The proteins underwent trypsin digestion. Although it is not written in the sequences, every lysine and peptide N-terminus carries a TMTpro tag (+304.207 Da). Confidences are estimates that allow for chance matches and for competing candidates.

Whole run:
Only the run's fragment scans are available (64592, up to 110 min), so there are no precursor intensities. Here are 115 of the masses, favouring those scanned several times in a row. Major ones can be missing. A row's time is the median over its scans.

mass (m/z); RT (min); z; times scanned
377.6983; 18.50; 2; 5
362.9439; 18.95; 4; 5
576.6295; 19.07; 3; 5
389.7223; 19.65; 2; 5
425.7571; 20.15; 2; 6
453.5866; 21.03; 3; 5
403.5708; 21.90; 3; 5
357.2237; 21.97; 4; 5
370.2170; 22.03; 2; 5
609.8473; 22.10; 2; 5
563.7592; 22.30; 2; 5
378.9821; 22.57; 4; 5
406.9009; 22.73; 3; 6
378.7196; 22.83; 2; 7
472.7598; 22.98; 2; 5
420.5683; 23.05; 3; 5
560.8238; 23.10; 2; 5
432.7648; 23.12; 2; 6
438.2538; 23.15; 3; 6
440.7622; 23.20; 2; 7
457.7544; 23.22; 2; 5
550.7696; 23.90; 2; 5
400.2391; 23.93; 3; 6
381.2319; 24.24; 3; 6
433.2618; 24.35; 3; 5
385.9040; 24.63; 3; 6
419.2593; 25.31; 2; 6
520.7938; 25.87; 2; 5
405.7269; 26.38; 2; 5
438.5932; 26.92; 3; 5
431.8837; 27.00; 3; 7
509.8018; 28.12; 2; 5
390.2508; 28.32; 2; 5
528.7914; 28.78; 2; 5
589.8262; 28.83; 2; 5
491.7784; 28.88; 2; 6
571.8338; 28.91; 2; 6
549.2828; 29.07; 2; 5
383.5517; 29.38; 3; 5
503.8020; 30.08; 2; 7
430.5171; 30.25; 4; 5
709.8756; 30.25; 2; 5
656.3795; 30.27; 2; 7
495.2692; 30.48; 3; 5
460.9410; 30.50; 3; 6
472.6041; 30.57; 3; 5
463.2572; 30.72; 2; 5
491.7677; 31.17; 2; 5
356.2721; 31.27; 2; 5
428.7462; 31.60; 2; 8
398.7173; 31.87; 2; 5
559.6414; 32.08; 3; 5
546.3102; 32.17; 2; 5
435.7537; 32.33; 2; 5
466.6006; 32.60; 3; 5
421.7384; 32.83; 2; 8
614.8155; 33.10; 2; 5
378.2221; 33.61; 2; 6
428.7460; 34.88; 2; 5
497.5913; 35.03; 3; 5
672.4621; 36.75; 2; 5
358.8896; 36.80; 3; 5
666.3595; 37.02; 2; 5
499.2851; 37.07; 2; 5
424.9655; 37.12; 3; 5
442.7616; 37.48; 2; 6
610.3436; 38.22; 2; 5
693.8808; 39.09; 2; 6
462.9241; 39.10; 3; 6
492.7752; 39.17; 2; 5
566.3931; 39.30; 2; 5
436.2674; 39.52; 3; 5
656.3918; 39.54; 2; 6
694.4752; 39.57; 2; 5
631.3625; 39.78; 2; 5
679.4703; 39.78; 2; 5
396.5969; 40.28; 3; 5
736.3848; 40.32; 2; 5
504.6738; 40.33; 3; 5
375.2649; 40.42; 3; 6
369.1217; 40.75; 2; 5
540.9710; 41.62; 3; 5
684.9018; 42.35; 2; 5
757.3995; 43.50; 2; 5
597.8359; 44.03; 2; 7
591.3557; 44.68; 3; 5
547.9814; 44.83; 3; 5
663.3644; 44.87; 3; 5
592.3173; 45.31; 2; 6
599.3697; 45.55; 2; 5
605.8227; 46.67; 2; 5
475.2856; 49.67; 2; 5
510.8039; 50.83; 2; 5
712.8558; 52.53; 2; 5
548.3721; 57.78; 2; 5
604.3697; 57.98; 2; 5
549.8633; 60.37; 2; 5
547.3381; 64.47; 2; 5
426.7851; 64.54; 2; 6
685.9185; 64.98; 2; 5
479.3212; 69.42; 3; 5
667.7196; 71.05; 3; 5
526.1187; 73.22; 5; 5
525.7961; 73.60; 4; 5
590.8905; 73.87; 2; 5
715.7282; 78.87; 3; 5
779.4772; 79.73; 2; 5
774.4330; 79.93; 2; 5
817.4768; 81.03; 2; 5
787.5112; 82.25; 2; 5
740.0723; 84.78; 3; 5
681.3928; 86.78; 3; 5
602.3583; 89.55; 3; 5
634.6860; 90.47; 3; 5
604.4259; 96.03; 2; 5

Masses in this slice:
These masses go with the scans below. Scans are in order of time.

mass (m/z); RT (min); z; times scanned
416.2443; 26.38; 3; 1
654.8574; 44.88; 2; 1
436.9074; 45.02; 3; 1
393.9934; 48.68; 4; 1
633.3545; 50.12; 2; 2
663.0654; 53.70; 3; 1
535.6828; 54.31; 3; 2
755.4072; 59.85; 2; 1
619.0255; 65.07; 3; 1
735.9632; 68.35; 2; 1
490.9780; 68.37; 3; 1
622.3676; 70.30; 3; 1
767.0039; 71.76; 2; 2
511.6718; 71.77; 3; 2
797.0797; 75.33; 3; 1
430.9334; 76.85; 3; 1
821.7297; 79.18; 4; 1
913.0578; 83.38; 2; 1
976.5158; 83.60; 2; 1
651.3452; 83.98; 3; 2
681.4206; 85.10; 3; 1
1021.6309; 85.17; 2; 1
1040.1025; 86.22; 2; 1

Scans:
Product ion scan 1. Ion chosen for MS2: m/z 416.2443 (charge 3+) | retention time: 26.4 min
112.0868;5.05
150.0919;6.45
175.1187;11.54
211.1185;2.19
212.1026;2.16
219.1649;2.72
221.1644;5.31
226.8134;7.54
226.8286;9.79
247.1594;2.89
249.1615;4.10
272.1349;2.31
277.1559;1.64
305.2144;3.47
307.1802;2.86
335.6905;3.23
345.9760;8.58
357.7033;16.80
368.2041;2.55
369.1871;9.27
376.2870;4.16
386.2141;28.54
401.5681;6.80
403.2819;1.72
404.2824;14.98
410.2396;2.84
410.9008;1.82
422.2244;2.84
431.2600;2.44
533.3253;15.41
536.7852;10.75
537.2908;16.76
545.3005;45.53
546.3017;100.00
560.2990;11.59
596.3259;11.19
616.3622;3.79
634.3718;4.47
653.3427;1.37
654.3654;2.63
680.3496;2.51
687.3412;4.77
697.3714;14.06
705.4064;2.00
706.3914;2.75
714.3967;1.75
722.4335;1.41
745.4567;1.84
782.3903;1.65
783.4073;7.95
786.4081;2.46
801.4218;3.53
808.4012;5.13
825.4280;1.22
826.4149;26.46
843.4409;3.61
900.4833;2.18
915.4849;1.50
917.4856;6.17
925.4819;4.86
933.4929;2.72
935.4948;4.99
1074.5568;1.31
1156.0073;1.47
What it could be:
1) VQ[+0.9840]TARPNR (near certain, 99%)
Labelled peaks: Imm-R-NH3 = 112.0868 | y1 = 175.1187 | y2-NH3 = 272.1349 | cleaved tag = 305.2144 | y5(2+) = 307.1802 | y6(2+) = 357.7033 | y3-H2O = 368.2041 | y3-NH3 = 369.1871 | a1 = 376.2870 | y3 = 386.2141 | b1 = 404.2824 | prec-H2O(3+) = 410.2396 | y7(2+) = 422.2244 | b5(2+) = 431.2600 | b2 = 533.3253 | y5-NH3 = 596.3259 | b3-H2O = 616.3622 | b3 = 634.3718 | y6-NH3 = 697.3714 | b4 = 705.4064 | y6 = 714.3967 | y7-H2O = 825.4280 | y7-NH3 = 826.4149 | y7 = 843.4409

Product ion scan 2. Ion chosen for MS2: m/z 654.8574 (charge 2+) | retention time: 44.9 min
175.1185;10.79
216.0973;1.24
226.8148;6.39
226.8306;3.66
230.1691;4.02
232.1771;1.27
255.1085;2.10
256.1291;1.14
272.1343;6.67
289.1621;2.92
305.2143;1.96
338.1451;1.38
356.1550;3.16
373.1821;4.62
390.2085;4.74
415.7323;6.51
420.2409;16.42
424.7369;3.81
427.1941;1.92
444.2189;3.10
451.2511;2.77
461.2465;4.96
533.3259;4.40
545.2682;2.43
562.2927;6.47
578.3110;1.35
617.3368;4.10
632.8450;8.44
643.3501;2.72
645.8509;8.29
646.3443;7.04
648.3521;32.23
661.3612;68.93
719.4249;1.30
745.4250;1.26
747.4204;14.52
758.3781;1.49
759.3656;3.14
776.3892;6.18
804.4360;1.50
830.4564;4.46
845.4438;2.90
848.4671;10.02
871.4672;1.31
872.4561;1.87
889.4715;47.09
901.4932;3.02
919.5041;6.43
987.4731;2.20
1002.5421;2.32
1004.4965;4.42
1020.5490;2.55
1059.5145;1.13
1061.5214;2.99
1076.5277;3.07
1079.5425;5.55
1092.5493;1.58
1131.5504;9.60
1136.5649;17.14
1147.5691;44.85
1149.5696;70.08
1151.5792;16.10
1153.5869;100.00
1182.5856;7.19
What it could be:
1) DLDVTATNR (near certain, 99%)
Labelled peaks: y1 = 175.1185 | int(TN) = 216.0973 | y2-NH3 = 272.1343 | y2 = 289.1621 | cleaved tag = 305.2143 | y3-NH3 = 373.1821 | y3 = 390.2085 | b1 = 420.2409 | y4-NH3 = 444.2189 | y4 = 461.2465 | b2 = 533.3259 | y5-NH3 = 545.2682 | y5 = 562.2927 | y6-H2O = 643.3501 | prec-H2O(2+) = 645.8509 | prec-NH3(2+) = 646.3443 | b3 = 648.3521 | y6 = 661.3612 | a4 = 719.4249 | b4 = 747.4204 | y7-H2O = 758.3781 | y7-NH3 = 759.3656 | y7 = 776.3892 | b5-H2O = 830.4564 | b5 = 848.4671 | y8-H2O = 871.4672 | y8 = 889.4715 | b6-H2O = 901.4932 | b6 = 919.5041 | b7-H2O = 1002.5421 | b7 = 1020.5490

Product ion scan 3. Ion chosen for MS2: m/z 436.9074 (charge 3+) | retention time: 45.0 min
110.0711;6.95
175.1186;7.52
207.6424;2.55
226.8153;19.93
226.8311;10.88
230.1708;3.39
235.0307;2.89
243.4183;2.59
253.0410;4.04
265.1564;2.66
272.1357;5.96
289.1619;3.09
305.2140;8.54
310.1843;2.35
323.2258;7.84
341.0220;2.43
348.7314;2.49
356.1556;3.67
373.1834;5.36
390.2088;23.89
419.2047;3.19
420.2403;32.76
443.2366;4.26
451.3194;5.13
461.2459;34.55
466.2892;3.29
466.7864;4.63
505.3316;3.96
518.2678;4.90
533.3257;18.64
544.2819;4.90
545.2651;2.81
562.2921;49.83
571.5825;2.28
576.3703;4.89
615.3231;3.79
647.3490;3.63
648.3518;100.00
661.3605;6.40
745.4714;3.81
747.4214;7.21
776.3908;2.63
Same neutral mass as scan 2, at another charge and at about the same time. The peaks in common include that scan's b4, y1, y2, y3, y4, y5, y6 and y7.
What it could be:
1) DLDVTATNR (near certain, 99%)
Labelled peaks: y1 = 175.1186 | y2-NH3 = 272.1357 | y2 = 289.1619 | cleaved tag = 305.2140 | y3-NH3 = 373.1834 | y3 = 390.2088 | b1 = 420.2403 | y4-H2O = 443.2366 | y4 = 461.2459 | a2 = 505.3316 | b2 = 533.3257 | y5-H2O = 544.2819 | y5-NH3 = 545.2651 | y5 = 562.2921 | b3 = 648.3518 | y6 = 661.3605 | b4 = 747.4214 | y7 = 776.3908

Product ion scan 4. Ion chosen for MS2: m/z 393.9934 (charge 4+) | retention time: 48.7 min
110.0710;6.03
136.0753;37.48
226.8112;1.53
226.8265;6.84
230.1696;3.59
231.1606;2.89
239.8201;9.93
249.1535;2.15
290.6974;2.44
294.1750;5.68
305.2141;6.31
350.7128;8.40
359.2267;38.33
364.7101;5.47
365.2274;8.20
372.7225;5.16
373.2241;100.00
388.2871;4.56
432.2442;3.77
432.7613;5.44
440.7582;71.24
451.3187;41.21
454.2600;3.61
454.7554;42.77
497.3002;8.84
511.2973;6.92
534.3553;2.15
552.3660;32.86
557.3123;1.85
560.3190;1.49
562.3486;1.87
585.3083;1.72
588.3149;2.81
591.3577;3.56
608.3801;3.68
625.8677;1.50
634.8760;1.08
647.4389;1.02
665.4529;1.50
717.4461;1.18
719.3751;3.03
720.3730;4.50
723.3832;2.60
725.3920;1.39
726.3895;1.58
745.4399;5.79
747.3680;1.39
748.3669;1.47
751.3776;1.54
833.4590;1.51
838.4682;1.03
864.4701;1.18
What it could be:
1) RFHYLTK (near certain, 99%)
Labelled peaks: Imm-H = 110.0710 | Imm-Y = 136.0753 | b1(2+) = 231.1606 | b3(3+) = 249.1535 | cleaved tag = 305.2141 | b3-NH3(2+) = 364.7101 | b3(2+) = 373.2241 | y1 = 451.3187 | b4(2+) = 454.7554 | b5(2+) = 511.2973 | y2-H2O = 534.3553 | y2 = 552.3660 | b2-NH3 = 591.3577 | b2 = 608.3801 | y3-H2O = 647.4389 | y3 = 665.4529 | a3 = 717.4461 | b3 = 745.4399

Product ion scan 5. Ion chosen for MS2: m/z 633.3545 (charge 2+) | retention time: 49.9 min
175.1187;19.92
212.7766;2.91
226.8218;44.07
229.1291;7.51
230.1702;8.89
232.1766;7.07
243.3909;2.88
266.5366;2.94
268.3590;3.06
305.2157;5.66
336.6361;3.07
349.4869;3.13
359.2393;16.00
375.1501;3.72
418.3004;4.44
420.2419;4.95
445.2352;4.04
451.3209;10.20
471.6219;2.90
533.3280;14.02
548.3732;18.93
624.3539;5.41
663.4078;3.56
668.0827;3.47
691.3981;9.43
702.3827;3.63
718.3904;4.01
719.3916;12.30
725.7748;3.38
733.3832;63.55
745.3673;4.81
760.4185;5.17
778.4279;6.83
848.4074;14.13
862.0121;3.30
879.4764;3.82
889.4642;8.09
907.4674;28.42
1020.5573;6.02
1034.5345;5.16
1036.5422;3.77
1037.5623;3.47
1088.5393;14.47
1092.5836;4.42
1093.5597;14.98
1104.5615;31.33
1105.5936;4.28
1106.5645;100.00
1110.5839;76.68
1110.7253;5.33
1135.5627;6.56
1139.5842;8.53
What it could be:
1) LDSASEIAR (near certain, 99%)
Labelled peaks: y1 = 175.1187 | y2-NH3 = 229.1291 | cleaved tag = 305.2157 | y3 = 359.2393 | int(SASE) = 375.1501 | b1 = 418.3004 | b2 = 533.3280 | prec-H2O(2+) = 624.3539 | b4 = 691.3981 | y7 = 733.3832 | b5-H2O = 760.4185 | b5 = 778.4279 | y8 = 848.4074 | a6 = 879.4764 | b6-H2O = 889.4642 | b6 = 907.4674 | b7 = 1020.5573

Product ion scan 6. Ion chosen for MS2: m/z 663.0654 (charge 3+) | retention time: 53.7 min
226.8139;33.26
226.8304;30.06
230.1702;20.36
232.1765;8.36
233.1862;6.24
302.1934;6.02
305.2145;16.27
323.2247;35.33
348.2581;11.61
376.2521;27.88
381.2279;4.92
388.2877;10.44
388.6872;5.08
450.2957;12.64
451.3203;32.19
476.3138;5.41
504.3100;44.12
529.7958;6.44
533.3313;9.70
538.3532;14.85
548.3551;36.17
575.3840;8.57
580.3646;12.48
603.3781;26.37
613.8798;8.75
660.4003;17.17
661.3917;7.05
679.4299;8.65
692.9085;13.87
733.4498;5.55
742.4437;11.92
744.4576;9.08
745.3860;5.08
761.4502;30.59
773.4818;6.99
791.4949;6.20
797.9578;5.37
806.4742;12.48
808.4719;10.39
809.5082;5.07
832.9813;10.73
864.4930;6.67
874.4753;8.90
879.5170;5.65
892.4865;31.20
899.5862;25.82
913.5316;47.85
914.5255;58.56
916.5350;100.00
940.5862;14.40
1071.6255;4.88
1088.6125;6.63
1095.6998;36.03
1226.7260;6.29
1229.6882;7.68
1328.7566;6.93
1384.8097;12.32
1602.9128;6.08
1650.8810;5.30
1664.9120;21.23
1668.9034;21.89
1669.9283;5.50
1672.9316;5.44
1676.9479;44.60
What it could be: unassigned

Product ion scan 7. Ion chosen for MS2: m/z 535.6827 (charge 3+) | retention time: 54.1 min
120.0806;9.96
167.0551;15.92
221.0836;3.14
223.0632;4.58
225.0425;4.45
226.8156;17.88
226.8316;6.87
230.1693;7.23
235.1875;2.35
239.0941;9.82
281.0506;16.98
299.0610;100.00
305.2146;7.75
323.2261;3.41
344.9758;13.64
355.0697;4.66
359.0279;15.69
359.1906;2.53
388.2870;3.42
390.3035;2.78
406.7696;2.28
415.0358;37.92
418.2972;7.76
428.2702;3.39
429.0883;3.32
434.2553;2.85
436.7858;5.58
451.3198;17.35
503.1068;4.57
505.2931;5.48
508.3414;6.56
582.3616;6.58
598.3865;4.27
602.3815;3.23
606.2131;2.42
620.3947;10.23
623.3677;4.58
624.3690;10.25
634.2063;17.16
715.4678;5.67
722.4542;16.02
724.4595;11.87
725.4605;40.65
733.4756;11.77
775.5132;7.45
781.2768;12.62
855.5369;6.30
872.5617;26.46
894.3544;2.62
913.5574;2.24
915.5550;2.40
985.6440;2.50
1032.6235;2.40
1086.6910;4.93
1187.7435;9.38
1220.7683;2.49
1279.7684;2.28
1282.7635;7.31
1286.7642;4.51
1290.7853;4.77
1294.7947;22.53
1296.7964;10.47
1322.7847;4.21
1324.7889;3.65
What it could be:
1) ITTLPPAKR (near certain, 99%)
Labelled peaks: cleaved tag = 305.2146 | a1 = 390.3035 | b1 = 418.2972 | y5-NH3(2+) = 428.2702 | y5(2+) = 436.7858 | b3-H2O = 602.3815 | b3 = 620.3947 | b4-H2O = 715.4678 | b4 = 733.4756 | y4 = 775.5132 | y5-NH3 = 855.5369 | y5 = 872.5617 | y6 = 985.6440 | y7 = 1086.6910 | y8 = 1187.7435

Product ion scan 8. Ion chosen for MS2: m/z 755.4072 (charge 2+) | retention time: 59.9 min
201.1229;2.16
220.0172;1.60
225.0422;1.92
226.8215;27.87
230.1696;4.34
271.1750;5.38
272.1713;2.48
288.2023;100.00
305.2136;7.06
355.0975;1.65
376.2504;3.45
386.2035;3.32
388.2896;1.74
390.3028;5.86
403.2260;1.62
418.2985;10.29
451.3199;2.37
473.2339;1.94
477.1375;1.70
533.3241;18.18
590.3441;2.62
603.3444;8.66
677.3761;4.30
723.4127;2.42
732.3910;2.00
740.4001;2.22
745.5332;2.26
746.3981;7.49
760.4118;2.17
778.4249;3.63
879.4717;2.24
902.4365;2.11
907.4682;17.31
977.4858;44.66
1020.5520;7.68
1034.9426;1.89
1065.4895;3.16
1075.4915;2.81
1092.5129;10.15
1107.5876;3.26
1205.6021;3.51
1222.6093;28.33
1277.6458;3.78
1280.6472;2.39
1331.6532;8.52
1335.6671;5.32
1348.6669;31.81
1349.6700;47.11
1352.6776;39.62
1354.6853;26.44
What it could be:
1) LN[+0.9840]GSTEISDLR (toss-up, 50%)
2) IN[+0.9840]GSTEISDLR (toss-up, 50%)
Labelled peaks (top candidate): int(IS) = 201.1229 | y2-NH3 = 271.1750 | y2 = 288.2023 | cleaved tag = 305.2136 | y3-NH3 = 386.2035 | a1 = 390.3028 | y3 = 403.2260 | b1 = 418.2985 | y4-NH3 = 473.2339 | b2 = 533.3241 | b3 = 590.3441 | y5 = 603.3444 | b4 = 677.3761 | y6 = 732.3910 | prec-H2O(2+) = 746.3981 | b5-H2O = 760.4118 | b5 = 778.4249 | a6 = 879.4717 | b6 = 907.4682 | y9 = 977.4858 | b7 = 1020.5520 | y10-NH3 = 1075.4915 | y10 = 1092.5129 | b8 = 1107.5876 | b9 = 1222.6093

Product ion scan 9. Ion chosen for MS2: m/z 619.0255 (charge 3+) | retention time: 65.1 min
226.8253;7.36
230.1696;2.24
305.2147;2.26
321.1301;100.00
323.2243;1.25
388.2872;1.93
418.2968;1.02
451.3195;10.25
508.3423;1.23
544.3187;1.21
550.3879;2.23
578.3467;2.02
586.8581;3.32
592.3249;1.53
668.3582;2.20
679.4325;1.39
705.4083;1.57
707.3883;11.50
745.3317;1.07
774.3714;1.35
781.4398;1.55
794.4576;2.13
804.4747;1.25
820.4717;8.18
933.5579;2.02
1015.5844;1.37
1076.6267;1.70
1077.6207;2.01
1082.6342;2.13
What it could be:
1) TTAEIIQDEVK (near certain, 99%)
Labelled peaks: cleaved tag = 305.2147 | y1 = 451.3195 | y2 = 550.3879 | b3 = 578.3467 | y3 = 679.4325 | b4 = 707.3883 | y4 = 794.4576 | b5 = 820.4717 | b6 = 933.5579

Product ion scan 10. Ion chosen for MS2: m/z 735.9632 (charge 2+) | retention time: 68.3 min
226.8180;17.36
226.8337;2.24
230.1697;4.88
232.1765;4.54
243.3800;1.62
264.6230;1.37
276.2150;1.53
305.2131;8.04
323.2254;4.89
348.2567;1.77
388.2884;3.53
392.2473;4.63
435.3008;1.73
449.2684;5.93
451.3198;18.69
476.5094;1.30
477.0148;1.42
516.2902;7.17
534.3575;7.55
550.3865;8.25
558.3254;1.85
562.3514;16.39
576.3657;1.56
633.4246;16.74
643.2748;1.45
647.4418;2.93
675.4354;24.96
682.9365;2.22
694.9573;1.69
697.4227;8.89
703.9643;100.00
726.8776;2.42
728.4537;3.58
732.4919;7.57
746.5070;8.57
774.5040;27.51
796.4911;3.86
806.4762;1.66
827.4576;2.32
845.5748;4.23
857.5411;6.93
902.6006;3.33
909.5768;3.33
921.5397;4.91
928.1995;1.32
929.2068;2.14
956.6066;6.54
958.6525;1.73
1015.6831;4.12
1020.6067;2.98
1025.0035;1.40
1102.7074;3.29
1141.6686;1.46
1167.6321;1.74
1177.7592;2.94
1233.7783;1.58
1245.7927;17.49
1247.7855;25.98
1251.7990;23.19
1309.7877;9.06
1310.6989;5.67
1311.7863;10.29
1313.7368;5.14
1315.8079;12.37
What it could be:
1) SGLLVM[+15.9949]VK (near certain, 99%)
Labelled peaks: cleaved tag = 305.2131 | b1 = 392.2473 | b2 = 449.2684 | y1 = 451.3198 | a3 = 534.3575 | y2 = 550.3865 | b3 = 562.3514 | y3-CH4SO = 633.4246 | a4 = 647.4418 | b4 = 675.4354 | y3 = 697.4227 | prec-CH4SO(2+) = 703.9643 | y4-CH4SO = 732.4919 | a5 = 746.5070 | b5 = 774.5040 | y4 = 796.4911 | y5-CH4SO = 845.5748 | b6-CH4SO = 857.5411 | y5 = 909.5768 | b6 = 921.5397 | b7-CH4SO = 956.6066 | y7-CH4SO = 1015.6831 | b7 = 1020.6067

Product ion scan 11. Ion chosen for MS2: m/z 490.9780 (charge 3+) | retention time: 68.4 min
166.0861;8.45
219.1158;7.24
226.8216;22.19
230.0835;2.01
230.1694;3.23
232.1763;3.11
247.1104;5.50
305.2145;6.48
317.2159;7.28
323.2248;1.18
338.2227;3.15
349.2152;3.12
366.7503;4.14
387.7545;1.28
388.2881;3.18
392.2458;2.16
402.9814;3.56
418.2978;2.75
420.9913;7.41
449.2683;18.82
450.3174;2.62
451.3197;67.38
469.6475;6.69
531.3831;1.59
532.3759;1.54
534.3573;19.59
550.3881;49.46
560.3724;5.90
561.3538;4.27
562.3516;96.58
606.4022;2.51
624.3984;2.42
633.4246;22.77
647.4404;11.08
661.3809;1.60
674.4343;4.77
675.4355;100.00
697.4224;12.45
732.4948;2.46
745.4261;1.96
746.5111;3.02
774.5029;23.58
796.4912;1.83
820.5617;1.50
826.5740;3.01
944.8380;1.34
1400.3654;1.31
The same neutral mass as scan 10, in a different charge state and at about the same time. Recurring here: that scan's b2, b3, b4, b5, y1, y2, y3 and y4.
What it could be:
1) SGLLVM[+15.9949]VK (near certain, 99%)
Labelled peaks: int(VM[+15.9949]-CO) = 219.1158 | int(VM[+15.9949]) = 247.1104 | cleaved tag = 305.2145 | y3-CH4SO(2+) = 317.2159 | y3(2+) = 349.2152 | b1 = 392.2458 | b2 = 449.2683 | y1 = 451.3197 | prec-CH4SO(3+) = 469.6475 | y2-H2O = 532.3759 | a3 = 534.3573 | y2 = 550.3881 | b3 = 562.3516 | y3-CH4SO = 633.4246 | a4 = 647.4404 | b4 = 675.4355 | y3 = 697.4224 | y4-CH4SO = 732.4948 | a5 = 746.5111 | b5 = 774.5029 | y4 = 796.4912

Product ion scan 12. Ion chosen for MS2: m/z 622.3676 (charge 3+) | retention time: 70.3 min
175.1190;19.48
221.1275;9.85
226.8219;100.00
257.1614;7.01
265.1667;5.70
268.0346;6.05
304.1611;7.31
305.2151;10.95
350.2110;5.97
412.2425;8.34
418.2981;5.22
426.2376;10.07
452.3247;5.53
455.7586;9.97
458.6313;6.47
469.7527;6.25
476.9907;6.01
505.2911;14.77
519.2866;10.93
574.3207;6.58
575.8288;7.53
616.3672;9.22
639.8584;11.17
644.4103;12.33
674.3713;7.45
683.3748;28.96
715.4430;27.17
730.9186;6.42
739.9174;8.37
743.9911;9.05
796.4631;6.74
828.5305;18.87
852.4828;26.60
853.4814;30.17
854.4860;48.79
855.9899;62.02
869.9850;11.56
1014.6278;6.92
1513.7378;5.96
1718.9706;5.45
What it could be:
1) RFGGESVLAGSIIVR (near certain, 99%)
Labelled peaks: y1 = 175.1190 | y2-NH3 = 257.1614 | cleaved tag = 305.2151 | b5(2+) = 426.2376 | b6(2+) = 469.7527 | b7(2+) = 519.2866 | b8(2+) = 575.8288 | prec-H2O(3+) = 616.3672 | b10(2+) = 639.8584 | y6 = 644.4103 | b11-H2O(2+) = 674.3713 | b11(2+) = 683.3748 | y7 = 715.4430 | b12-H2O(2+) = 730.9186 | b12(2+) = 739.9174 | b13(2+) = 796.4631 | y8 = 828.5305 | y10 = 1014.6278

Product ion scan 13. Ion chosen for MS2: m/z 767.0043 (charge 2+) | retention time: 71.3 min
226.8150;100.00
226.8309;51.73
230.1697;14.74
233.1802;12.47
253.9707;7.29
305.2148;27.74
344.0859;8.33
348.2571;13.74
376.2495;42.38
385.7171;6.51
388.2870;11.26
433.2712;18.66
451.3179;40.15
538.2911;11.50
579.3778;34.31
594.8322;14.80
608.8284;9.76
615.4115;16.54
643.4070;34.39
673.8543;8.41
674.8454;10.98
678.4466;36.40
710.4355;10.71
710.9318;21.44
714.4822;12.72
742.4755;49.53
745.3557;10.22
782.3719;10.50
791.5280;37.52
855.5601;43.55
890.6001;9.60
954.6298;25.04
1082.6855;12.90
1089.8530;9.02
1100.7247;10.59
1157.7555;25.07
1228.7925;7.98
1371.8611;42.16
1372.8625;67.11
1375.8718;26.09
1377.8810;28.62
What it could be:
1) AGPLVIVQK (near certain, 99%)
Labelled peaks: cleaved tag = 305.2148 | a1 = 348.2571 | b1 = 376.2495 | b2 = 433.2712 | y1 = 451.3179 | y2 = 579.3778 | a4 = 615.4115 | b4 = 643.4070 | y3 = 678.4466 | a5 = 714.4822 | b5 = 742.4755 | y4 = 791.5280 | b6 = 855.5601 | y5 = 890.6001 | b7 = 954.6298 | b8 = 1082.6855 | y7 = 1100.7247 | y8 = 1157.7555

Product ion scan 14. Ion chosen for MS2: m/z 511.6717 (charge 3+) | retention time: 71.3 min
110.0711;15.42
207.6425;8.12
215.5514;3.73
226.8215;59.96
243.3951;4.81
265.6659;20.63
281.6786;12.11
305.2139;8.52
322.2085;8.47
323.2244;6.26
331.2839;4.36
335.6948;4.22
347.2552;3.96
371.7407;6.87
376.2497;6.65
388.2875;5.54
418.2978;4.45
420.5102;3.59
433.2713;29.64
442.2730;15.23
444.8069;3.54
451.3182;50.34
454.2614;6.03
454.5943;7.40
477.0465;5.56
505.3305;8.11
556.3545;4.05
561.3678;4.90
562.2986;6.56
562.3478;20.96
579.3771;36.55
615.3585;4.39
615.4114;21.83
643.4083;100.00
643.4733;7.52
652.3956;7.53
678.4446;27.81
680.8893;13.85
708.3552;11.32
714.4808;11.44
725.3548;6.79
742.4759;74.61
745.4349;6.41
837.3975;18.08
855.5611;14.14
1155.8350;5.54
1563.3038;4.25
Same neutral mass as scan 13, at another charge and at about the same time. Shared peaks include that scan's b1, b2, b4, b5, b6, y1, y2 and y3.
What it could be:
1) AGPLVIVQK (near certain, 99%)
Labelled peaks: y2-NH3(2+) = 281.6786 | cleaved tag = 305.2139 | b1 = 376.2497 | b2 = 433.2713 | y1 = 451.3182 | y2-H2O = 561.3678 | y2-NH3 = 562.3478 | y2 = 579.3771 | a4 = 615.4114 | b4 = 643.4083 | y3 = 678.4446 | a5 = 714.4808 | b5 = 742.4759 | b6 = 855.5611

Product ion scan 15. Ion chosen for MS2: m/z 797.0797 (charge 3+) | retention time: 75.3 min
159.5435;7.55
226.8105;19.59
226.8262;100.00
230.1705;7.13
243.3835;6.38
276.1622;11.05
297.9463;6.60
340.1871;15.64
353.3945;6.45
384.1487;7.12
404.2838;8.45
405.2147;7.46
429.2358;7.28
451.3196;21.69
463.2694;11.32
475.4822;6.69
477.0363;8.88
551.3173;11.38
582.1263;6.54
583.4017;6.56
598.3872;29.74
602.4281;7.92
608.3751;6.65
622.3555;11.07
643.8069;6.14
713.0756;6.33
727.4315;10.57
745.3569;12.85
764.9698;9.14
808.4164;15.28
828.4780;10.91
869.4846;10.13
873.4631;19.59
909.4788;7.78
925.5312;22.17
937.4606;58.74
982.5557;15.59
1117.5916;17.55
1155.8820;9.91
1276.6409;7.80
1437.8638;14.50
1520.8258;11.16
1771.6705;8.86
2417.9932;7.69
What it could be:
1) VM[+15.9949]AGEEPLEMGPTEFK (near certain, 99%)
Labelled peaks: int(EPL) = 340.1871 | b1 = 404.2838 | y1 = 451.3196 | y5(2+) = 463.2694 | b2 = 551.3173 | y2 = 598.3872 | b3 = 622.3555 | y3 = 727.4315 | b5 = 808.4164 | y4 = 828.4780 | b6-CH4SO = 873.4631 | y5 = 925.5312 | b6 = 937.4606 | y6 = 982.5557 | b9 = 1276.6409

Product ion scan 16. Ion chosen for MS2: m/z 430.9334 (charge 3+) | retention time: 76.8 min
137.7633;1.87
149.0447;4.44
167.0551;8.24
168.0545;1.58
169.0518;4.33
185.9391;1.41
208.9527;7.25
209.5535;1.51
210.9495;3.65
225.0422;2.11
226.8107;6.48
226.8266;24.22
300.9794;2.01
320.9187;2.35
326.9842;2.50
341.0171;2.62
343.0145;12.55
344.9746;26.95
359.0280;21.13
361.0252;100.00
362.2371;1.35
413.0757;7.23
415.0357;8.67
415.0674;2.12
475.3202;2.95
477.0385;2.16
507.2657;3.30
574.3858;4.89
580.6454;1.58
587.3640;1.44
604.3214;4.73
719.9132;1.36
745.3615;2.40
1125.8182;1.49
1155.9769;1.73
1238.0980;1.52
What it could be:
1) GLVIPAFNR (very likely, 90%)
Labelled peaks: b1 = 362.2371 | b2 = 475.3202 | y4 = 507.2657 | b3 = 574.3858 | y5 = 604.3214

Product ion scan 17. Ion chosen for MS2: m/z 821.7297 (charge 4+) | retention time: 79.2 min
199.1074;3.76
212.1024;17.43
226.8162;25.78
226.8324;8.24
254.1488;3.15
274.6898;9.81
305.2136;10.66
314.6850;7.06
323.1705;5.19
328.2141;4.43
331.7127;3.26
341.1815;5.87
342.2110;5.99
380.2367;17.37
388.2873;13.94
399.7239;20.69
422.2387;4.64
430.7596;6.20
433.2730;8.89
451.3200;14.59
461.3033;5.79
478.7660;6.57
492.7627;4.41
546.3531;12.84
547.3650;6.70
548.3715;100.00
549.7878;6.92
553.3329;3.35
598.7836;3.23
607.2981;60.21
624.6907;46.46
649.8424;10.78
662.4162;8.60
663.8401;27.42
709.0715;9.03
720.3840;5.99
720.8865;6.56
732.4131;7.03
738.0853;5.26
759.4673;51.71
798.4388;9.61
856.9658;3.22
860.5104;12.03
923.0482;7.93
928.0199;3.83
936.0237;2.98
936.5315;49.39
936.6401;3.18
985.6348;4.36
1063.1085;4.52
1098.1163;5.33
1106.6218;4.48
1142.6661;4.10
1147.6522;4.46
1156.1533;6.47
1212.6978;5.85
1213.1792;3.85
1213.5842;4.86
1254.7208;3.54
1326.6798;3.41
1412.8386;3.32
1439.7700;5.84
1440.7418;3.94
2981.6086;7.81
What it could be:
1) QIHDWNDLIKPGVSVITPNPK (near certain, 99%)
Labelled peaks: int(TP) = 199.1074 | int(PN) = 212.1024 | int(PGV) = 254.1488 | y2(2+) = 274.6898 | cleaved tag = 305.2136 | y3(2+) = 331.7127 | int(PGVS) = 341.1815 | b3(2+) = 342.2110 | y4(2+) = 380.2367 | b4(2+) = 399.7239 | y5(2+) = 430.7596 | b1 = 433.2730 | y1 = 451.3200 | b5(2+) = 492.7627 | b2 = 546.3531 | y2 = 548.3715 | b6(2+) = 549.7878 | int(PGVSVI) = 553.3329 | b7-NH3(2+) = 598.7836 | b7(2+) = 607.2981 | b10(3+) = 624.6907 | y3 = 662.4162 | b8(2+) = 663.8401 | b13(3+) = 709.0715 | b9(2+) = 720.3840 | b9(2+) 13C = 720.8865 | b14(3+) = 738.0853 | y4 = 759.4673 | b4 = 798.4388 | y5 = 860.5104 | b10-NH3(2+) = 928.0199 | b10(2+) = 936.5315 | b13(2+) = 1063.1085 | b14-NH3(2+) = 1098.1163 | b14(2+) = 1106.6218 | y8-NH3 = 1142.6661 | b15-NH3(2+) = 1147.6522 | b15(2+) = 1156.1533 | b16(2+) = 1212.6978 | b7 = 1213.5842 | b17-NH3(2+) = 1254.7208 | b8 = 1326.6798 | y11 = 1412.8386 | b9 = 1439.7700

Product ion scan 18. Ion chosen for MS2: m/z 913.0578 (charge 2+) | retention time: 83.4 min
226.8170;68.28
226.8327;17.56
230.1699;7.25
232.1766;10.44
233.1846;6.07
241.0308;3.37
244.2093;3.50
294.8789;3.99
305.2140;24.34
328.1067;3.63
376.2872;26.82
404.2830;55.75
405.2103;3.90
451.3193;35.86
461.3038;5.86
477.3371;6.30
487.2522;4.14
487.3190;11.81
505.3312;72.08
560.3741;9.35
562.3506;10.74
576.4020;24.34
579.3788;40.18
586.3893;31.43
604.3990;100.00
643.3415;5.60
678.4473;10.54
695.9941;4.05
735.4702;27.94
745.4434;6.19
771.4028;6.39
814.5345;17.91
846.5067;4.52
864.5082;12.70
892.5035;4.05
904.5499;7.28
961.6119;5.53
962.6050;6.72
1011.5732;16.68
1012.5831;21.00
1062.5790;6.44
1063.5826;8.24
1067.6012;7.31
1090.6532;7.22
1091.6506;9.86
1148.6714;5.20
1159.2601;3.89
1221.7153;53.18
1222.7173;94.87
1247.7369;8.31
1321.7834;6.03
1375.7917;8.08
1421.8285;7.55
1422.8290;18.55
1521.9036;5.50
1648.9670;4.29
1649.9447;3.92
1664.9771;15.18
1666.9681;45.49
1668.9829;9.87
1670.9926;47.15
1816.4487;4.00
What it could be:
1) VTVPLFEGVQK (near certain, 99%)
Labelled peaks: cleaved tag = 305.2140 | a1 = 376.2872 | b1 = 404.2830 | y1 = 451.3193 | a2 = 477.3371 | int(PLFE) = 487.2522 | b2-H2O = 487.3190 | b2 = 505.3312 | y2-NH3 = 562.3506 | a3 = 576.4020 | y2 = 579.3788 | b3-H2O = 586.3893 | b3 = 604.3990 | int(PLFEGV) = 643.3415 | y3 = 678.4473 | y4 = 735.4702 | b5 = 814.5345 | y5-H2O = 846.5067 | y5 = 864.5082 | prec-NH3(2+) = 904.5499 | b6 = 961.6119 | y6 = 1011.5732 | y6 13C = 1012.5831 | b7 = 1090.6532 | y8 = 1221.7153 | y10 = 1421.8285

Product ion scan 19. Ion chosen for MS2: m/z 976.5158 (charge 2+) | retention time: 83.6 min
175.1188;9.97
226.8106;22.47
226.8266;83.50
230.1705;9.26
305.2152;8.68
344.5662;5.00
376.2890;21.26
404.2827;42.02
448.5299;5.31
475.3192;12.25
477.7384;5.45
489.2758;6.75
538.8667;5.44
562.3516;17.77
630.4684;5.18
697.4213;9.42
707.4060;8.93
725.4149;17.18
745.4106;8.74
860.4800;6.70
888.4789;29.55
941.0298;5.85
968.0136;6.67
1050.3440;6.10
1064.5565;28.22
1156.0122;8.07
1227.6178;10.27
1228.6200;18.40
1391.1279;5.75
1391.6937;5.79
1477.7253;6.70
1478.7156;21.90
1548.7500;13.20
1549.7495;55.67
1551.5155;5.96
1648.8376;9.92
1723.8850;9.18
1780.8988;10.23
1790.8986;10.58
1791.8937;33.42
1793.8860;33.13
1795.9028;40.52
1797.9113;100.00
What it could be:
1) VASYYPVTMFSQVR (near certain, 99%)
Labelled peaks: y1 = 175.1188 | cleaved tag = 305.2152 | a1 = 376.2890 | b1 = 404.2827 | b2 = 475.3192 | y4 = 489.2758 | b3 = 562.3516 | a4 = 697.4213 | b4-H2O = 707.4060 | b4 = 725.4149 | a5 = 860.4800 | b5 = 888.4789 | y9 = 1064.5565 | y10 = 1227.6178 | y12 = 1477.7253 | y13 = 1548.7500

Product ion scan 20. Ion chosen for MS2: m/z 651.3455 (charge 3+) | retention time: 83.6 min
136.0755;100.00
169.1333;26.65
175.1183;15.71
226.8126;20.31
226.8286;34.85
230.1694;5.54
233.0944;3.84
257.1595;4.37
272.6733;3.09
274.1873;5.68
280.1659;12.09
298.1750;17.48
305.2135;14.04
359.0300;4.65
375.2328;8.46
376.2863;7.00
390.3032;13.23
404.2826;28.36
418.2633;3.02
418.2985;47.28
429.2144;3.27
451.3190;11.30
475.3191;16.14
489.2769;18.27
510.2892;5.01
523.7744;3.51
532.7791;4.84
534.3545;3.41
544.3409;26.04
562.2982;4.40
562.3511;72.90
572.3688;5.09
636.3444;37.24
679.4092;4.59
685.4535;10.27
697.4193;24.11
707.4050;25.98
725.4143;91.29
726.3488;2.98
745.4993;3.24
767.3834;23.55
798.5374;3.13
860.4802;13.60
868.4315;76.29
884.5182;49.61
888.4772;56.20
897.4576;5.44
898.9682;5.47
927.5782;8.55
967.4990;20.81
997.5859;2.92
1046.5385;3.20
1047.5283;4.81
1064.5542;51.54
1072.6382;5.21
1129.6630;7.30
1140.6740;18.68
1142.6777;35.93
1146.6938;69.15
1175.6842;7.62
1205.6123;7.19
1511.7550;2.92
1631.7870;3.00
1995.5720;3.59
The same neutral mass as scan 19, at another charge and at about the same time. Recurring here: that scan's b1, b2, b3, b4, b5, y1, y4 and y9.
What it could be:
1) VASYYPVTMFSQVR (near certain, 99%)
Labelled peaks: Imm-Y = 136.0755 | y1 = 175.1183 | int(TM) = 233.0944 | y2-NH3 = 257.1595 | y2 = 274.1873 | int(PVT-H2O) = 280.1659 | int(PVT) = 298.1750 | cleaved tag = 305.2135 | a1 = 376.2863 | b1 = 404.2826 | int(PVTM) = 429.2144 | b2 = 475.3191 | y4 = 489.2769 | y9-H2O(2+) = 523.7744 | y9(2+) = 532.7791 | a3 = 534.3545 | b3-H2O = 544.3409 | b3 = 562.3511 | y5 = 636.3444 | a4 = 697.4193 | b4-H2O = 707.4050 | b4 = 725.4143 | y6 = 767.3834 | a5 = 860.4802 | y7 = 868.4315 | b5 = 888.4772 | y8 = 967.4990 | y9-H2O = 1046.5385 | y9-NH3 = 1047.5283 | y9 = 1064.5542
Looks chimeric with: LPGILELSR (2+, m/z 651.41): y3 = 375.2328 | b3 = 572.3688 | b4 = 685.4535 | b5 = 798.5374 | y8 = 884.5182 | b6 = 927.5782

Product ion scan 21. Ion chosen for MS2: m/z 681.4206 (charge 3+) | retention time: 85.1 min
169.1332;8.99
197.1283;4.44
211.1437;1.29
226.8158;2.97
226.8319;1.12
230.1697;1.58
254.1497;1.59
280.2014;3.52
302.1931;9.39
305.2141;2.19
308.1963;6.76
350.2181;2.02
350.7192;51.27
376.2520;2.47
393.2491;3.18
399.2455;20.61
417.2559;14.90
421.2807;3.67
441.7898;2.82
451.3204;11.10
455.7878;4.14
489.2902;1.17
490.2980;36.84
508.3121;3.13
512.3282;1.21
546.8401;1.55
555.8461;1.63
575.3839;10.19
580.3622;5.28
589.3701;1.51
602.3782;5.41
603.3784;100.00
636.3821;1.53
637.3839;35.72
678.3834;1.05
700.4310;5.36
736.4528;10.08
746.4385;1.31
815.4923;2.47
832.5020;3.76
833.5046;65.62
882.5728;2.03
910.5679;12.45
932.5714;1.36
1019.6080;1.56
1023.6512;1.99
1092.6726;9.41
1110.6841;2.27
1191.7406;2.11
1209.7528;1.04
What it could be:
1) ANLPPLLSVPVGEK (near certain, 99%)
Labelled peaks: int(VP-CO) = 169.1332 | int(VP) = 197.1283 | int(LP) = 211.1437 | int(PVG) = 254.1497 | cleaved tag = 305.2141 | int(LPP) = 308.1963 | b1 = 376.2520 | y5(2+) = 417.2559 | int(LPPL) = 421.2807 | y1 = 451.3204 | b2 = 490.2980 | int(PPLLS) = 508.3121 | a3 = 575.3839 | y2 = 580.3622 | b3 = 603.3784 | y3 = 637.3839 | b4 = 700.4310 | y4 = 736.4528 | y5-H2O = 815.4923 | y5 = 833.5046 | a6 = 882.5728 | b6 = 910.5679 | y6 = 932.5714 | y7 = 1019.6080 | b7 = 1023.6512 | b8-H2O = 1092.6726 | b8 = 1110.6841 | b9-H2O = 1191.7406 | b9 = 1209.7528

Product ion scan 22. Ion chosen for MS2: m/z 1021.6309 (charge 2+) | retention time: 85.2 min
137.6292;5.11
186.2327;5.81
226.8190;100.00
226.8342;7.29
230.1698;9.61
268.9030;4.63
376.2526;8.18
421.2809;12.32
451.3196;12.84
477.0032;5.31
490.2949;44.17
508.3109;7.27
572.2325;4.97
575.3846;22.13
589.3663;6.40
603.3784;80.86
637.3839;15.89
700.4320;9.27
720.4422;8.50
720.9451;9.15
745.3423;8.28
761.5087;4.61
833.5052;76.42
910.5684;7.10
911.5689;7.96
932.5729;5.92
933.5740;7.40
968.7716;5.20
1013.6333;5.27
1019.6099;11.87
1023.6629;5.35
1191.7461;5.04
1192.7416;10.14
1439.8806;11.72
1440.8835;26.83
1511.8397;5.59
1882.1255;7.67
Same neutral mass as scan 21, in a different charge state and at about the same time. The peaks in common include scan 21's b3, b4, b6, y1, y3, y5, y6 and y7.
What it could be:
1) ANLPPLLSVPVGEK (near certain, 99%)
Labelled peaks: b1 = 376.2526 | int(LPPL) = 421.2809 | y1 = 451.3196 | b2 = 490.2949 | int(PPLLS) = 508.3109 | a3 = 575.3846 | b3 = 603.3784 | y3 = 637.3839 | b4 = 700.4320 | y11(2+) = 720.4422 | y11(2+) 13C = 720.9451 | y5 = 833.5052 | b6 = 910.5684 | b6 13C = 911.5689 | y6 = 932.5729 | y7 = 1019.6099 | b9-H2O = 1191.7461 | y11 = 1439.8806

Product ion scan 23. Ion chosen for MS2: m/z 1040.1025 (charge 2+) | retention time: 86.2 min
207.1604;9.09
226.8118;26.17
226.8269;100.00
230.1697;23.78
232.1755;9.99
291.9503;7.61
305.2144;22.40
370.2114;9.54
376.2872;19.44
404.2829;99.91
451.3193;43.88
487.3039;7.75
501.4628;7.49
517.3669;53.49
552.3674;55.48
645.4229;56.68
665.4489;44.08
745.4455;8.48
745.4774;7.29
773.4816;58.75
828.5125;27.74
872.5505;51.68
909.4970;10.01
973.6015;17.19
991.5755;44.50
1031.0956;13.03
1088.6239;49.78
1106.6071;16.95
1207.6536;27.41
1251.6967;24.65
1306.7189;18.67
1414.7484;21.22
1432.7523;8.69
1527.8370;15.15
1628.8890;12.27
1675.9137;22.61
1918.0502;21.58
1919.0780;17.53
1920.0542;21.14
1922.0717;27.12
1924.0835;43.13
What it could be:
1) VLQQVTDYYLTK (near certain, 99%)
Labelled peaks: cleaved tag = 305.2144 | a1 = 376.2872 | b1 = 404.2829 | y1 = 451.3193 | b2 = 517.3669 | y2 = 552.3674 | b3 = 645.4229 | y3 = 665.4489 | b4 = 773.4816 | y4 = 828.5125 | b5 = 872.5505 | b6 = 973.6015 | y5 = 991.5755 | prec-H2O(2+) = 1031.0956 | b7 = 1088.6239 | y6 = 1106.6071 | y7 = 1207.6536 | b8 = 1251.6967 | y8 = 1306.7189 | b9 = 1414.7484 | b10 = 1527.8370 | b11 = 1628.8890 | y11 = 1675.9137

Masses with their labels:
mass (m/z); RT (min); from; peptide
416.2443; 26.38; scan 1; VQ[+0.9840]TARPNR
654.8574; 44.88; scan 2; DLDVTATNR
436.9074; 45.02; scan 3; DLDVTATNR
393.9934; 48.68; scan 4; RFHYLTK
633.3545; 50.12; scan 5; LDSASEIAR
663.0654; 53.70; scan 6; unlabelled
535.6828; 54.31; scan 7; ITTLPPAKR
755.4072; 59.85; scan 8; LN[+0.9840]GSTEISDLR (I or L uncertain)
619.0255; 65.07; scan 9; TTAEIIQDEVK
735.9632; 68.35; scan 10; SGLLVM[+15.9949]VK
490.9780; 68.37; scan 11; SGLLVM[+15.9949]VK
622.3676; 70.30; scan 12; RFGGESVLAGSIIVR
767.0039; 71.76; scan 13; AGPLVIVQK
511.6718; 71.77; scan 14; AGPLVIVQK
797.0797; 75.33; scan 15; VM[+15.9949]AGEEPLEMGPTEFK
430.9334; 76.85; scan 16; GLVIPAFNR
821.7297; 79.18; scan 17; QIHDWNDLIKPGVSVITPNPK
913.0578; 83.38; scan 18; VTVPLFEGVQK
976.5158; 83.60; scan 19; VASYYPVTMFSQVR
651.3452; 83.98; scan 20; VASYYPVTMFSQVR
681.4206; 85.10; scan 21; ANLPPLLSVPVGEK
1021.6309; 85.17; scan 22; ANLPPLLSVPVGEK
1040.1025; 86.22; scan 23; VLQQVTDYYLTK